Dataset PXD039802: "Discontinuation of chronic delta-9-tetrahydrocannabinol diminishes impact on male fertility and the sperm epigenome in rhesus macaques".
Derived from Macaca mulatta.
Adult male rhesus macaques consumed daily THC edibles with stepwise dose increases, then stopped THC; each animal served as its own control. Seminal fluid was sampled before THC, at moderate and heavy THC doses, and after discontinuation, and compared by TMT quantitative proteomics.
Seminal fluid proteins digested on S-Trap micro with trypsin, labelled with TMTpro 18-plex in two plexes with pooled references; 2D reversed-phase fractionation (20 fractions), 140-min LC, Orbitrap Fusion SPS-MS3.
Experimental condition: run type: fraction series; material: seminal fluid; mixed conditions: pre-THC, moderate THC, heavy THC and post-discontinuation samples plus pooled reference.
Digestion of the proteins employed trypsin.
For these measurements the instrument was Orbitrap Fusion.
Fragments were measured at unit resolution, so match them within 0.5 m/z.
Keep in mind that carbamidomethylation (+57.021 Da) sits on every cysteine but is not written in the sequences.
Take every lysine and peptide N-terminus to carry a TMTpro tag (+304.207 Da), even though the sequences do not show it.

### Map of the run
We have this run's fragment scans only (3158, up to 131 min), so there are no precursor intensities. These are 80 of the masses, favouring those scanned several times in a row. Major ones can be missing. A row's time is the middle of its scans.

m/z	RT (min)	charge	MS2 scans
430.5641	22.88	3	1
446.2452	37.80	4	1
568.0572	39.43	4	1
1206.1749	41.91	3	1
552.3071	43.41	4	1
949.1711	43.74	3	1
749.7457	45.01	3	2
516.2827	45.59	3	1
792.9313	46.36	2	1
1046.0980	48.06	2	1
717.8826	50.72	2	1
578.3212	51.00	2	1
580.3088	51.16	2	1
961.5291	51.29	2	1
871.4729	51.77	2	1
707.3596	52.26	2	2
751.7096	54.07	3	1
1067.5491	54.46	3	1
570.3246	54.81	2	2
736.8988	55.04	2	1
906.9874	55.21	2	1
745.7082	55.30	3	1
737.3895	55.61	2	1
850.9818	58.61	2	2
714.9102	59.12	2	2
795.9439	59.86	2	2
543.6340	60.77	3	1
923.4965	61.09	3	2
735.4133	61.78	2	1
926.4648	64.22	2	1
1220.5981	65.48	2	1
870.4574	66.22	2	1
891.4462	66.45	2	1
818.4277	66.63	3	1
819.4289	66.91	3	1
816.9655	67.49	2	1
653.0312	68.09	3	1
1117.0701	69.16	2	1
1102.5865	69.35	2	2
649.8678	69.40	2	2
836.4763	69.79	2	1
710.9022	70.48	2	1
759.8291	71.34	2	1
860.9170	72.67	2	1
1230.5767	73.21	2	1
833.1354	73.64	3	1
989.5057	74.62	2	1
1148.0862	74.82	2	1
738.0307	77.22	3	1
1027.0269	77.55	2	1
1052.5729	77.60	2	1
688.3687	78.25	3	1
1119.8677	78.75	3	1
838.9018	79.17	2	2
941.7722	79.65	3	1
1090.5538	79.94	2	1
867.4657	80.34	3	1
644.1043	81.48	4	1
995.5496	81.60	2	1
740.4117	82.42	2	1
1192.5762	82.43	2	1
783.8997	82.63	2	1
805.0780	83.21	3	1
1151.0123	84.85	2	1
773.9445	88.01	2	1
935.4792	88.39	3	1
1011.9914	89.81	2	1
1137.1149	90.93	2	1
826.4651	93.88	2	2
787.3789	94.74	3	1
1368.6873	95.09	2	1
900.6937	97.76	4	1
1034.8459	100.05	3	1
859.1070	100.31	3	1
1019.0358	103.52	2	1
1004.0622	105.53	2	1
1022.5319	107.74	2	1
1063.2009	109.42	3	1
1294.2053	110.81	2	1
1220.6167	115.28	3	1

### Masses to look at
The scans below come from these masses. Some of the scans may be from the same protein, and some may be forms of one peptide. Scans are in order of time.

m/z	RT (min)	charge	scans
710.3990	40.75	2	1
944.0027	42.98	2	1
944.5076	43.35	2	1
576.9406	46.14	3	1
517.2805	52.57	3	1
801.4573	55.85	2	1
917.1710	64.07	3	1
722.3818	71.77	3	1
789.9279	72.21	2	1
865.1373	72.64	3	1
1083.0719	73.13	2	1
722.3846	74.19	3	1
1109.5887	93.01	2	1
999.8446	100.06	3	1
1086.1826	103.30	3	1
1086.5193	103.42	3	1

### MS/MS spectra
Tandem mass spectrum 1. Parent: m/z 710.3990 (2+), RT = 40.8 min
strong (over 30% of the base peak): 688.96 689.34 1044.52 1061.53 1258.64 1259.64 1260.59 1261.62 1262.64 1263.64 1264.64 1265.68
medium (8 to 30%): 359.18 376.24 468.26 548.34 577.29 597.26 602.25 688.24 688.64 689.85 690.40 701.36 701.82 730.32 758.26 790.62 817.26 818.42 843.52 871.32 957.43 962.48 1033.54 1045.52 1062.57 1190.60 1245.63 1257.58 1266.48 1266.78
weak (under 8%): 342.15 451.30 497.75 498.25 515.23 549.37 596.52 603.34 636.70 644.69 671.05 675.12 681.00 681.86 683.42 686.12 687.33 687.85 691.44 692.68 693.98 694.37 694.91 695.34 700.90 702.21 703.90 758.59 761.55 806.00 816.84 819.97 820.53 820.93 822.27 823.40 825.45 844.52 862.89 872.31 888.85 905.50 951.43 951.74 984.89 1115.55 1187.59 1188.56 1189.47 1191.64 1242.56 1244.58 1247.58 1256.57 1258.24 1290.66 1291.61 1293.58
Hits:
#1 ASNLQSGVPSR (99%)
From: IGKV1-38*01 (IGKV1-38, A0AA48P8T5)
Fragment ions:
y3 359.18
y5 515.23
y6 602.25
y7 730.32
y8 843.52
y9 957.43
y10 1044.52
b1 376.24
b3 577.29
b4 690.40
b5 818.42
b6 905.50
b7 962.48
b8 1061.53
b10 1245.63
y3-NH3 342.15
y5-NH3 498.25
y8-H2O 825.45
a8 1033.54
prec-H2O++ 701.36
y6 iso1 603.34
b4 iso1 691.44
y8 iso1 844.52
y10 iso1 1045.52
b8 iso1 1062.57

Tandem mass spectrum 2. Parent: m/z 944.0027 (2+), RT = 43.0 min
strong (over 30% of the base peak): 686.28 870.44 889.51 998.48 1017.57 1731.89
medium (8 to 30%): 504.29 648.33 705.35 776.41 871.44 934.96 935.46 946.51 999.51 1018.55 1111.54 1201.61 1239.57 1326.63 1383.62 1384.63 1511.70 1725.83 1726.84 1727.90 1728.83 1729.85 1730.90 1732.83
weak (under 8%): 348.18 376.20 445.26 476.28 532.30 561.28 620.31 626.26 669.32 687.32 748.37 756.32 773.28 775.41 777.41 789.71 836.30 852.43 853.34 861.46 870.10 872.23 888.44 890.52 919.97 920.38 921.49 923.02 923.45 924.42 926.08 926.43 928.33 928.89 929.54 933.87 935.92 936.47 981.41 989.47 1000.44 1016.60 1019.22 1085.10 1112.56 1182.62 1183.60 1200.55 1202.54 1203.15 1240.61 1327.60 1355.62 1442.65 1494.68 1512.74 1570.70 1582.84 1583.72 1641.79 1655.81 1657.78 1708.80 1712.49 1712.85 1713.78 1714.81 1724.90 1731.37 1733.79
Hits:
#1 AQGSGALGAPSPGSGAAAR (99%)
From: Serine protease 22 (PRSS22, A0A1D5R5A4)
Fragment ions:
y5 445.26
y6 532.30
y8 686.28
y9 773.28
y10 870.44
y12 998.48
y13 1111.54
y14 1182.62
y15 1239.57
y16 1326.63
y17 1383.62
y18 1511.70
b1 376.20
b2 504.29
b3 561.28
b4 648.33
b5 705.35
b6 776.41
b7 889.51
b8 946.51
b9 1017.57
b11 1201.61
b13 1355.62
b14 1442.65
b16 1570.70
b17 1641.79
b18 1712.85
y8-NH3 669.32
y10-H2O 852.43
y10-NH3 853.34
y11-H2O 923.45
y12-NH3 981.41
y18-NH3 1494.68
a1 348.18
a2 476.28
a6 748.37
a7 861.46
prec-H2O++ 934.96
b6 iso1 777.41
b7 iso1 890.52
b9 iso1 1018.55
y13 iso1 1112.56
b11 iso1 1202.54
y15 iso1 1240.61
y16 iso1 1327.60
y17 iso1 1384.63
y18 iso1 1512.74
b18 iso1 1713.78

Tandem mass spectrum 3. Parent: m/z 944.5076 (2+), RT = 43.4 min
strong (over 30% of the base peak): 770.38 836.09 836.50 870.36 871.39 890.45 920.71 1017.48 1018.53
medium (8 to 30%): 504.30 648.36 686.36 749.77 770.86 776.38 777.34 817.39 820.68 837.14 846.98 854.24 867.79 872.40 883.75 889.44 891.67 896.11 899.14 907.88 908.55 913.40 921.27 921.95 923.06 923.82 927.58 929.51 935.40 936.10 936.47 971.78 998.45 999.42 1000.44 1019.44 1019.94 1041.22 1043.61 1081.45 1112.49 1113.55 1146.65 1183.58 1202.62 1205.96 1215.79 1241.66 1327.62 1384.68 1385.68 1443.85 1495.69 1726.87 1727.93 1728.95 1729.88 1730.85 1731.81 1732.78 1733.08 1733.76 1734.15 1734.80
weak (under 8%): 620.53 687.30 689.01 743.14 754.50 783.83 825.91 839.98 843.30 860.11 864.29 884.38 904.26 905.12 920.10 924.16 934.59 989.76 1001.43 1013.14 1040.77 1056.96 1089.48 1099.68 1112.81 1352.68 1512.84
Hits:
#1 AQGSGALGAPSPGSGAAAR picked at isotope +1 (50%)
From: Serine protease 22 (PRSS22, A0A1D5R5A4), if the peptide is right
Fragment ions:
y8 686.36
y10 870.36
y12 998.45
b2 504.30
b4 648.36
b6 776.38
b7 889.44
b9 1017.48
b7-H2O 871.39
b8-NH3 929.51
b9-H2O 999.42
b11-H2O 1183.58

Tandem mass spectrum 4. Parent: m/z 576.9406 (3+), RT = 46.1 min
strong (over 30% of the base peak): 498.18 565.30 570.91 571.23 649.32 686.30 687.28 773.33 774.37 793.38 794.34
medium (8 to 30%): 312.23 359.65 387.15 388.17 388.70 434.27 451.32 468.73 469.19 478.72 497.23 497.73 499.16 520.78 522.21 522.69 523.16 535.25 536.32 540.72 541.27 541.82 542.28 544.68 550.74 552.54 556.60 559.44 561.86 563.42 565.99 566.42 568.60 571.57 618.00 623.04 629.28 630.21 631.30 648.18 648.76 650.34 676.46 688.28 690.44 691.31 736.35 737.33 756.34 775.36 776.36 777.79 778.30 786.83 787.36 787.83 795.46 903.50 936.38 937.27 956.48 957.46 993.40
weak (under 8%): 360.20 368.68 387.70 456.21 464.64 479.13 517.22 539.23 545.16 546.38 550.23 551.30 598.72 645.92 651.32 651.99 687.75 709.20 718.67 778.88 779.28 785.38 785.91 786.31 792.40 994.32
Hits:
#1 ETNSGYSGMWHR (99%)
From: Exostosin-like 2 (EXTL2, A0A5F8AMM9)
Fragment ions:
y2 312.23
y3 498.18
y4 629.28
y5 686.30
y6 773.33
y6++ 387.15
y7 936.38
y7++ 468.73
y8 993.40
y8++ 497.23
y9++ 540.72
y11++ 648.18
b1 434.27
b2 535.25
b3 649.32
b4 736.35
b5 793.38
b6 956.48
b6++ 478.72
b7++ 522.21
b8++ 550.74
b11++ 777.79
b2-H2O 517.22
b3-H2O 631.30
prec-H2O+++ 570.91
y4 iso1 630.21
b3 iso1 650.34
y5 iso1 687.28
b4 iso1 737.33
y6 iso1 774.37
b5 iso1 794.34
y7 iso1 937.27
b6 iso1 957.46
y8 iso1 994.32

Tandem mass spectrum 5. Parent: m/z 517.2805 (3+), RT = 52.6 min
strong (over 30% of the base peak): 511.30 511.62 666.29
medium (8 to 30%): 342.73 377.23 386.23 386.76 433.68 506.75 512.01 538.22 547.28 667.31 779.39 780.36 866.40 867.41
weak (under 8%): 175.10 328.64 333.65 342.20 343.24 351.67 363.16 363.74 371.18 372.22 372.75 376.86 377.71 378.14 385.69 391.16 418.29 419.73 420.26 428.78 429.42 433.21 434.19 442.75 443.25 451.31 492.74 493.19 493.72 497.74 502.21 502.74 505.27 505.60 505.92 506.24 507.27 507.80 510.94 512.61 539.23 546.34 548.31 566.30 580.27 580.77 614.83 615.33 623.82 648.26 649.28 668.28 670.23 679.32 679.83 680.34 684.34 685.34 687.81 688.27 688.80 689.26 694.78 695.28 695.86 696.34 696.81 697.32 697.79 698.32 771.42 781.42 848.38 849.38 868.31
Hits:
#1 LEHSIQFSER (99%)
From: Serine protease 22 (PRSS22, A0A1D5R5A4)
Fragment ions:
y3 391.16
y4 538.22
y5 666.29
y6 779.39
y7 866.40
y8++ 502.21
b1 418.29
b2 547.28
b3 684.34
b3++ 342.73
b4++ 386.23
b5++ 442.75
b6++ 506.75
b7++ 580.27
y5-H2O 648.26
y5-NH3 649.28
b4-H2O++ 377.23
y7++ or b5-H2O++ 433.68
prec-H2O+++ 511.30
y4 iso1 539.23
b2 iso1 548.31
y5 iso1 667.31
b3 iso1 685.34
y6 iso1 780.36
y7 iso1 867.41

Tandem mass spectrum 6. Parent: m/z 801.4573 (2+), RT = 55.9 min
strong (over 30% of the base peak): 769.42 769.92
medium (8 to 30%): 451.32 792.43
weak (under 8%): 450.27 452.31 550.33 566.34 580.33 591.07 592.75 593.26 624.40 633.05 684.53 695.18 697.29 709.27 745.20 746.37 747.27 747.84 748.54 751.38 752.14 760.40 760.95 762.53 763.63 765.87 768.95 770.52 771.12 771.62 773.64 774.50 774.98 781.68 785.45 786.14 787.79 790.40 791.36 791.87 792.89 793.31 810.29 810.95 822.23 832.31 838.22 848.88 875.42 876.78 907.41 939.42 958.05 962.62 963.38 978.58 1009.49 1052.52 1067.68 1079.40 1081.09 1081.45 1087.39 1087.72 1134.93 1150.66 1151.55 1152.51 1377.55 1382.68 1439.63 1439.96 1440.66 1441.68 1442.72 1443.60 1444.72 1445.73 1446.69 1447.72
Hits:
#1 M(+15.99)ATADEIVK (90%)
From: Triokinase/FMN cyclase (TKFC, A0A1D5QHT8)
Fragment ions:
y1 451.32
y2 550.33
y8 1150.66
b5 810.29
b7 1052.52
b8 1151.55
b8 iso1 1152.51

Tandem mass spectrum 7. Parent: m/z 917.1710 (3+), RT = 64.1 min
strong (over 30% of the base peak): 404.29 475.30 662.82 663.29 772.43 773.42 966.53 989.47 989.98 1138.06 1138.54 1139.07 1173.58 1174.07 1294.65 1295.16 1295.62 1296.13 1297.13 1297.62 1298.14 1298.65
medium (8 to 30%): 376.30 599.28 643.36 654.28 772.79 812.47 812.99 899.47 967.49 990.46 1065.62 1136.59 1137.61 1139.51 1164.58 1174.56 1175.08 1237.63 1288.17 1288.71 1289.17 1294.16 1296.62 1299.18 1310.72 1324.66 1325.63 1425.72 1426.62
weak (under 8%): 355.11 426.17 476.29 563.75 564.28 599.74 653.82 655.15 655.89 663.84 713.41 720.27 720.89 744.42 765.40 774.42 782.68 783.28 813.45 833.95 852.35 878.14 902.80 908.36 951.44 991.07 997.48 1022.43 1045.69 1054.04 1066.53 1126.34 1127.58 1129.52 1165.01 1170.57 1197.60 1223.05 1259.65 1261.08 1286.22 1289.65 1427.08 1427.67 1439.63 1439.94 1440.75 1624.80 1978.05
Hits:
#1 VAPAEPQEALDSTAVGGSASKR (99%)
From: Triokinase/FMN cyclase (TKFC, A0A1D5QHT8)
Fragment ions:
y4 765.40
y7 966.53
y8 1065.62
y9 1136.59
y10 1237.63
y11 1324.66
y11++ 662.82
y12 1439.63
y14++ 812.47
y17 1978.05
y17++ 989.47
y18++ 1054.04
y20++ 1138.54
y21++ 1174.07
b1 404.29
b2 475.30
b4 643.36
b5 772.43
b7 997.48
b9 1197.60
b9++ 599.28
b10 1310.72
b11 1425.72
b11++ 713.41
b21++ 1288.17
y11-H2O++ 653.82
y21-H2O++ 1164.58
b14-H2O++ 833.95
a1 376.30
a5 744.42
b2 iso1 476.29
y7 iso1 967.49
y8 iso1 1066.53
y9 iso1 1137.61
y11 iso1 1325.63
b11 iso1 1426.62

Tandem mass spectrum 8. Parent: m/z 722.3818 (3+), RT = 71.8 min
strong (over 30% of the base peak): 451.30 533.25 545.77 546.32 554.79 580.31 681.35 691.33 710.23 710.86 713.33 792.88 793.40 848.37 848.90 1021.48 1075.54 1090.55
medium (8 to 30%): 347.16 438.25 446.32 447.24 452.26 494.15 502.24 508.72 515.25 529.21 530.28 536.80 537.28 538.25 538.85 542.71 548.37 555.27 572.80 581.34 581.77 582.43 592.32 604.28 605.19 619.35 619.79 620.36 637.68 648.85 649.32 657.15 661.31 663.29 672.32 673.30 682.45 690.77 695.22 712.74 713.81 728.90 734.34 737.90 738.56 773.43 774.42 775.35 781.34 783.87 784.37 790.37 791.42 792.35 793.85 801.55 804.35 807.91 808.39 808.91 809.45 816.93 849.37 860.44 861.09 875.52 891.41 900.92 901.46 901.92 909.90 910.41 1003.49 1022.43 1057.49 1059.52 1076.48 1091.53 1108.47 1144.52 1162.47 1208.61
Hits:
#1 DIQLTQSPSSLSASVGDR (99%)
From: IGKV1-38*01 (IGKV1-38, A0AA48P8T5)
Fragment ions:
y3 347.16
y6 604.28
y7 691.33
y8 804.35
y9 891.41
y11 1075.54
y11++ 538.25
y12 1162.47
y12++ 581.77
b3 661.31
b4 774.42
b5 875.52
b6 1003.49
b7 1090.55
b10++ 681.35
b11++ 737.90
b12++ 781.34
b14++ 860.44
y7-H2O 673.30
y9++ or y4 446.32
b2-H2O or y5-H2O 515.25
y5 or b2 533.25
y16++ or b13++ 816.93
b4 iso1 775.35
y11 iso1 1076.48
b7 iso1 1091.53

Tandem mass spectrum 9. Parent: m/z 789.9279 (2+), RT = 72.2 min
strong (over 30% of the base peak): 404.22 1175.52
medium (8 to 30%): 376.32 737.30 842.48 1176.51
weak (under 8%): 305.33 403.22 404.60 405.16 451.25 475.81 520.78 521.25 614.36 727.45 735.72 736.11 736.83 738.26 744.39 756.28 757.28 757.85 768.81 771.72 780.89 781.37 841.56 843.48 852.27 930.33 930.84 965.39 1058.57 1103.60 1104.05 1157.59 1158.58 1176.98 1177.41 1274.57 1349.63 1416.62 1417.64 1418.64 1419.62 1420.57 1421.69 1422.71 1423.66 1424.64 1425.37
Hits:
#1 VPIIDSEVCSR (99%)
From: Serine protease 22 (PRSS22, A0A1D5R5A4)
Fragment ions:
y4 521.25
y6 737.30
y7 852.27
y8 965.39
y10 1175.52
b1 404.22
b3 614.36
b4 727.45
b5 842.48
b7 1058.57
a1 376.32
y6 iso1 738.26
b5 iso1 843.48
y10 iso1 1176.51

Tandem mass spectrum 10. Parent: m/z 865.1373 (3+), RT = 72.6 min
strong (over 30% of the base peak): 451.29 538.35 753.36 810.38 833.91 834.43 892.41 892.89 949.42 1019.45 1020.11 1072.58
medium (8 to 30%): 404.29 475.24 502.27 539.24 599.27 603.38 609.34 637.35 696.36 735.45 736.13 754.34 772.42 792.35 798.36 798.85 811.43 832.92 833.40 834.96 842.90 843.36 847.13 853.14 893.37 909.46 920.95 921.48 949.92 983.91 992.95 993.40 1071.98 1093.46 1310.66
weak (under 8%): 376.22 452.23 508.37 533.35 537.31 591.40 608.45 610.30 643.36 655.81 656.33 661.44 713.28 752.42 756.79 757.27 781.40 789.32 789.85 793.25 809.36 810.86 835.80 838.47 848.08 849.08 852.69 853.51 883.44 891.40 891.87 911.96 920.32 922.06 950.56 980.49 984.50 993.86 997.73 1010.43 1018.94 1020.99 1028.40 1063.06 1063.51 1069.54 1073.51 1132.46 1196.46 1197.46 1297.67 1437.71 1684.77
Relative to scan 7, the neutral mass is about 156.10 Da lighter. Recurring here: that scan's b1, b2, b4, b5, b9++ and b10. Moved by the same mass: scan 7's y4 to 609.34 (y3 here), y7 to 810.38 (y6 here), y8 to 909.46 (y7 here).
Hits:
#1 VAPAEPQEALDSTAVGGSASK (99%)
From: Triokinase/FMN cyclase (TKFC, A0A1D5QHT8)
Fragment ions:
y1 451.29
y2 538.35
y3 609.34
y4 696.36
y5 753.36
y6 810.38
y7 909.46
y14++ 798.85
b1 404.29
b2 475.24
b4 643.36
b5 772.42
b9++ 599.27
b10 1310.66
b10++ 655.81
b14 1684.77
b14++ 842.90
b15++ 892.41
b16++ 920.95
b17++ 949.42
b18++ 992.95
b20++ 1071.98
y3-H2O 591.40
y5-H2O 735.45
y6-H2O 792.35
y7-H2O 891.40
b13-H2O++ 798.36
b14-H2O++ 833.91
b15-H2O++ 883.44
b18-H2O++ 983.91
b19-H2O++ 1019.45
b20-H2O++ 1063.06
a1 376.22
y1 iso1 452.23
y2 iso1 539.24
y3 iso1 610.30
y6-H2O iso1 793.25

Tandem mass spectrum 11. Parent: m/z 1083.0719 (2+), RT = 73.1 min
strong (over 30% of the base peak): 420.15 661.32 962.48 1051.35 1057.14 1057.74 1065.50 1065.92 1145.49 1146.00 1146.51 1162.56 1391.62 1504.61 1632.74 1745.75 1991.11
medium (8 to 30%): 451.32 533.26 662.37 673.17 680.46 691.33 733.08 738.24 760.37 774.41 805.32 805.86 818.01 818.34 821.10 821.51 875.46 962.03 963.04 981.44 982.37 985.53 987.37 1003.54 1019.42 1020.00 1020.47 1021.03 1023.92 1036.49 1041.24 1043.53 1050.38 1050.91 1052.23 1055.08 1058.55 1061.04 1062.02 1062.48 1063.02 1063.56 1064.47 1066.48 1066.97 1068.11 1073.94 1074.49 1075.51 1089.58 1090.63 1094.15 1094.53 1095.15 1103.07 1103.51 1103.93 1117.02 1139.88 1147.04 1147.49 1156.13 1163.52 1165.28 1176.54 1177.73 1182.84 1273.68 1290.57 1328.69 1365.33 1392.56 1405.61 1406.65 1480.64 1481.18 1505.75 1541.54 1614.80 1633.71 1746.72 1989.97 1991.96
The same neutral mass as scan 8, at another charge. Shared peaks include that scan's b3, b4, b5, b6, y7, y11 and y12.
Hits:
#1 DIQLTQSPSSLSASVGDR (99%)
From: IGKV1-38*01 (IGKV1-38, A0AA48P8T5)
Fragment ions:
y7 691.33
y11 1075.51
y12 1162.56
y13 1290.57
y14 1391.62
y15 1504.61
y16 1632.74
y17 1745.75
b1 420.15
b3 661.32
b4 774.41
b5 875.46
b6 1003.54
b17 1991.11
y12-NH3 1145.49
b6-H2O 985.53
b13-H2O 1614.80
a7 1062.48
b2 or y5 533.26
prec-H2O++ 1073.94
b3 iso1 662.37
y12 iso1 1163.52
y14 iso1 1392.56
y15 iso1 1505.75
y16 iso1 1633.71
y17 iso1 1746.72
b17 iso1 1991.96

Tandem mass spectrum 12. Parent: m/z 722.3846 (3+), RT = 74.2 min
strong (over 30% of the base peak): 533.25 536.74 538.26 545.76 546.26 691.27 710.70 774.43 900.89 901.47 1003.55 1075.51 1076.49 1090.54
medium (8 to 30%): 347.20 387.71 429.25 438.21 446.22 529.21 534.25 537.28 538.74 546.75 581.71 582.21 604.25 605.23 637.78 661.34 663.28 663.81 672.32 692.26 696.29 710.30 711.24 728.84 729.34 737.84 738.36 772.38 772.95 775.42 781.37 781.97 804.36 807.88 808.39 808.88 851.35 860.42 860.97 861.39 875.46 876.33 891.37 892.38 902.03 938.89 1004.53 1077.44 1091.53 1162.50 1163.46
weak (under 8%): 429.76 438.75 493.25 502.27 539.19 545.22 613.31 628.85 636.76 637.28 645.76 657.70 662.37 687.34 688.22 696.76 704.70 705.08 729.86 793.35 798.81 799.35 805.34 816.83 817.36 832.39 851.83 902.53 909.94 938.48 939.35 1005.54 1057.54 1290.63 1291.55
Same neutral mass as scan 11, in a different charge state. The peaks in common include that scan's b3, b4, b5, b6, y7, y11, y12 and y13.
Hits:
#1 DIQLTQSPSSLSASVGDR (99%)
From: IGKV1-38*01 (IGKV1-38, A0AA48P8T5)
Fragment ions:
y3 347.20
y4 446.22
y6 604.25
y7 691.27
y8 804.36
y9 891.37
y11 1075.51
y11++ 538.26
y12 1162.50
y12++ 581.71
y13 1290.63
y13++ 645.76
y14++ 696.29
b3 661.34
b4 774.43
b5 875.46
b6 1003.55
b7 1090.54
b7++ 545.76
b9++ 637.78
b11++ 737.84
b12++ 781.37
b14++ 860.42
b15++ 909.94
b16++ 938.48
y13-H2O++ 636.76
y14-H2O++ 687.34
b9-H2O++ 628.85
b10-H2O++ 672.32
b11-H2O++ 728.84
b12-H2O++ 772.38
b15-H2O++ 900.89
y5 or b2 533.25
b13-H2O++ or y16-H2O++ 807.88
y6 iso1 605.23
b3 iso1 662.37
y7 iso1 692.26
b4 iso1 775.42
y8 iso1 805.34
b5 iso1 876.33
b6 iso1 1004.53
y11 iso1 1076.49
b7 iso1 1091.53
y12 iso1 1163.46
y13 iso1 1291.55

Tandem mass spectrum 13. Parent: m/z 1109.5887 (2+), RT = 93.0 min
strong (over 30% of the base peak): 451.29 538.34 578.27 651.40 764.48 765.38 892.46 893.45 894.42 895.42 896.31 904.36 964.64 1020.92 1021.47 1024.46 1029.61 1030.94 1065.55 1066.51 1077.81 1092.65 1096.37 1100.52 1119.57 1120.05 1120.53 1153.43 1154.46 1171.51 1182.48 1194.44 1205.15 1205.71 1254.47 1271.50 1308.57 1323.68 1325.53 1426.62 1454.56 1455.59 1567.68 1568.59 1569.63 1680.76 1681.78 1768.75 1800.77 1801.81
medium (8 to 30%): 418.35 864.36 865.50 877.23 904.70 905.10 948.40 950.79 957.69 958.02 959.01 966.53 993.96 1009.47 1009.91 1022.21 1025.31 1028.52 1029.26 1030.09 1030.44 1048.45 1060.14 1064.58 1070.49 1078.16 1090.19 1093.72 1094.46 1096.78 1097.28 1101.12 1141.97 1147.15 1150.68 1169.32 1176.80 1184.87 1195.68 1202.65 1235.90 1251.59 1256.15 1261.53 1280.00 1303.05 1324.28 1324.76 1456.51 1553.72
Hits:
#1 LCSTEEETAELLSK (99%)
From: inositol-1,4-bisphosphate 1-phosphatase (INPP1, A0A5F8AF94)
Fragment ions:
y1 451.29
y2 538.34
y3 651.40
y4 764.48
y5 893.45
y6 964.64
y7 1065.55
y8 1194.44
y9 1323.68
y11 1553.72
y13 1800.77
b1 418.35
b2 578.27
b5 895.42
b6 1024.46
b7 1153.43
b8 1254.47
b9 1325.53
b10 1454.56
b11 1567.68
b12 1680.76
prec-H2O++ 1100.52
y4 iso1 765.38
y5 iso1 894.42
b5 iso1 896.31
b6 iso1 1025.31
y7 iso1 1066.51
b7 iso1 1154.46
b10 iso1 1455.59
b11 iso1 1568.59
b12 iso1 1681.78
y13 iso1 1801.81

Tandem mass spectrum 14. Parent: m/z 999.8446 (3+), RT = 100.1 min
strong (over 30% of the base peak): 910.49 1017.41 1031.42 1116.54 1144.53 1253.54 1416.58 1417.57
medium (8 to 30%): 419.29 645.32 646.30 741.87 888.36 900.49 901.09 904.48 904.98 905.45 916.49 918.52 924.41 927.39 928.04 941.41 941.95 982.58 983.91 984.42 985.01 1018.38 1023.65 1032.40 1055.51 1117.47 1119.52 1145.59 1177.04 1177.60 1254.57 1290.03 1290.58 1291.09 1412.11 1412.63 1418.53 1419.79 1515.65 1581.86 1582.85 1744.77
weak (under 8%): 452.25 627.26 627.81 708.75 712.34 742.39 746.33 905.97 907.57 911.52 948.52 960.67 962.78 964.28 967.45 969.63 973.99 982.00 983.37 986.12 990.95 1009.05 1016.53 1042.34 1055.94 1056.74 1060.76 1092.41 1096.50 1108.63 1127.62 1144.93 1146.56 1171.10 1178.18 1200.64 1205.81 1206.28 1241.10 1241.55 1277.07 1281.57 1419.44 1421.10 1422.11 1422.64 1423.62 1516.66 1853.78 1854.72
Hits:
#1 NPETGLDLPQLVYHVENEGAAGVDR (99%)
From: inositol-1,4-bisphosphate 1-phosphatase (INPP1, A0A5F8AF94)
Fragment ions:
y9 888.36
y10 1017.41
y11 1116.54
y12 1253.54
y13 1416.58
y13++ 708.75
y14 1515.65
y17 1853.78
y17++ 927.39
y18++ 984.42
y24++ 1290.58
b1 419.29
b4 746.33
b6 916.49
b7 1031.42
b8 1144.53
b11++ 741.87
b12 1581.86
b13 1744.77
b14++ 941.41
b15++ 990.95
b16++ 1055.51
b19++ 1205.81
b20++ 1241.10
b24++ 1412.63
y17-H2O++ 918.52
b8-NH3 1127.62
b15-H2O++ 982.00
y7 or b3 645.32
y22++ or b18++ 1177.04
y10 iso1 1018.38
b7 iso1 1032.40
y11 iso1 1117.47
y12 iso1 1254.57
y13 iso1 1417.57
y14 iso1 1516.66
b12 iso1 1582.85
y17 iso1 1854.72

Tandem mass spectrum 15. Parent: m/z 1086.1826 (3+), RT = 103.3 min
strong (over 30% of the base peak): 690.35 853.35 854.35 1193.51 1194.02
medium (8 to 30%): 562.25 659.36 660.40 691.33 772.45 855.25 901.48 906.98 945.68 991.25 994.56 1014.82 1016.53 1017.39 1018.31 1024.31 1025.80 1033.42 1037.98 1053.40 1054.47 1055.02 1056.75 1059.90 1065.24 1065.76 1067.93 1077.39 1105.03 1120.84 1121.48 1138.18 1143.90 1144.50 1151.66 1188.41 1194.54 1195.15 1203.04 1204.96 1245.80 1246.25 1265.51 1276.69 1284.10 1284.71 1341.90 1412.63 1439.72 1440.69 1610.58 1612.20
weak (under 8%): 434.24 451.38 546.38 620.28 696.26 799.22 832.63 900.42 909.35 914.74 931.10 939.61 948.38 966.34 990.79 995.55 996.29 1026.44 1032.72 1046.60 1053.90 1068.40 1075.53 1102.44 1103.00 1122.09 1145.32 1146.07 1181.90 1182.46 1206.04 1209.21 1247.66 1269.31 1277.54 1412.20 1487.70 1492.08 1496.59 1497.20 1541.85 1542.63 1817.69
Hits:
#1 QLIIEDPYYGNDSDFETVYQQCVR (99%)
From: Low molecular weight phosphotyrosine protein phosphatase (ACP1, F7HJ25)
Fragment ions:
y3 434.24
y4 562.25
y5 690.35
y6 853.35
y8 1053.40
y9 1182.46
y15 1817.69
y15++ 909.35
y16++ 991.25
y18++ 1120.84
b2 546.38
b3 659.36
b4 772.45
b5 901.48
b6 1016.53
b8 1276.69
b9 1439.72
b13++ 906.98
b15++ 1037.98
b16++ 1102.44
b18++ 1203.04
b19++ 1284.10
b21++ 1412.20
b22++ 1492.08
b23++ 1541.85
y15-H2O++ 900.42
b18-H2O++ 1194.02
b3 iso1 660.40
y5 iso1 691.33
y6 iso1 854.35
b6 iso1 1017.39
b8 iso1 1277.54
b9 iso1 1440.69

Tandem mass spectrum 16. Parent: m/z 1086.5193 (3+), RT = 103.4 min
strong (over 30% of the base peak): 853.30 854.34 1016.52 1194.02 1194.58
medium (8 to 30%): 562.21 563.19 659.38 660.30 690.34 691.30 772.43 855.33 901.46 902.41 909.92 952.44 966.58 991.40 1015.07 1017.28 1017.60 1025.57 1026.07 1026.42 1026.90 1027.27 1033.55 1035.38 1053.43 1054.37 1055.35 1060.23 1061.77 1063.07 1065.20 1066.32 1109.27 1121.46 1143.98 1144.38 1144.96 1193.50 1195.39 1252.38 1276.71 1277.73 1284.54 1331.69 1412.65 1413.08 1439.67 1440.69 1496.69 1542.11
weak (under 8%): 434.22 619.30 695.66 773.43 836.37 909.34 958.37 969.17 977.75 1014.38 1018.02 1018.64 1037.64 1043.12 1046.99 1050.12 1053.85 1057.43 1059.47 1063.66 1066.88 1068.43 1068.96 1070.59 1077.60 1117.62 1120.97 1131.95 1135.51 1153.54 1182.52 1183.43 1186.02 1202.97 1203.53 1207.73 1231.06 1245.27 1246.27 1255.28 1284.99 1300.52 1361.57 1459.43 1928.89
Relative to scan 15, the neutral mass is about 1.01 Da heavier. The peaks in common include scan 15's b23++, y3, y4, y5, y6, y8, y9 and y16++.
Hits:
#1 QLIIEDPYYGN(+0.98)DSDFETVYQQCVR (70%)
#2 QLIIEDPYYGNDSDFETVYQQCVR picked at isotope +1 (10%)
The extra dalton could be deamidation or an isotope peak.
From: Low molecular weight phosphotyrosine protein phosphatase (ACP1, F7HJ25), if the peptide is right
Fragment ions (best match):
y3 434.22
y4 562.21
y5 690.34
y6 853.30
y7 952.44
y8 1053.43
y9 1182.52
y15++ 909.92
y16++ 991.40
y18++ 1121.46
y21++ 1300.52
b3 659.38
b4 772.43
b5 901.46
b6 1016.52
b8 1276.71
b9 1439.67
b10 1496.69
b14 1928.89
b17++ 1153.54
b18++ 1202.97
b19++ 1284.54
b21++ 1412.65
b23++ 1542.11
y6-NH3 836.37
y8-H2O 1035.38
b18-H2O++ 1194.02
b3 iso1 660.30
y5 iso1 691.30
b4 iso1 773.43
y6 iso1 854.34
b5 iso1 902.41
b8 iso1 1277.73

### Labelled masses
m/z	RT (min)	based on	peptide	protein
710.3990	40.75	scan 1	ASNLQSGVPSR	IGKV1-38
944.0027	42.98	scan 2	AQGSGALGAPSPGSGAAAR	PRSS22
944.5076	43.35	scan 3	AQGSGALGAPSPGSGAAAR picked at isotope +1 (only a guess)	PRSS22, if the peptide is right
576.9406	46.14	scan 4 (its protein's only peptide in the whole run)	ETNSGYSGMWHR	EXTL2 (rests on one peptide)
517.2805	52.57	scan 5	LEHSIQFSER	PRSS22
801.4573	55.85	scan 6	M(+15.99)ATADEIVK	TKFC
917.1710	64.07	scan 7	VAPAEPQEALDSTAVGGSASKR	TKFC
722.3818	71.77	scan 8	DIQLTQSPSSLSASVGDR	IGKV1-38
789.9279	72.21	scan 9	VPIIDSEVCSR	PRSS22
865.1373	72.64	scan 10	VAPAEPQEALDSTAVGGSASK	TKFC
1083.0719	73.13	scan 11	DIQLTQSPSSLSASVGDR	IGKV1-38
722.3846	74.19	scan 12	DIQLTQSPSSLSASVGDR	IGKV1-38
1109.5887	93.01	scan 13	LCSTEEETAELLSK	INPP1
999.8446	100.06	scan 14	NPETGLDLPQLVYHVENEGAAGVDR	INPP1
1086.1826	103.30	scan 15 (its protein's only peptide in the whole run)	QLIIEDPYYGNDSDFETVYQQCVR	ACP1 (rests on one peptide)
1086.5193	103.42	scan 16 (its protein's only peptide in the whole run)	QLIIEDPYYGN(+0.98)DSDFETVYQQCVR (uncertain)	ACP1, if the peptide is right (rests on one peptide)

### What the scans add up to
- Scans 1, 8, 11 and 12: 2 peptides of IGKV1-38*01 (IGKV1-38, A0AA48P8T5). These scans cover residues 23-40 and 73-83 of its 118 residues.
- Scans 2, 5 and 9: 3 peptides of Serine protease 22 (PRSS22, A0A1D5R5A4). These scans cover residues 253-262, 306-316 and 404-422 of its 423 residues. Scan 3 may belong here too.
- Scans 6, 7 and 10: 3 peptides of Triokinase/FMN cyclase (TKFC, A0A1D5QHT8). These scans cover residues 231-239 and 352-373 of its 598 residues.
- Scans 13 and 14: 2 peptides of inositol-1,4-bisphosphate 1-phosphatase (INPP1, A0A5F8AF94). These scans cover residues 219-232 and 464-488 of its 522 residues.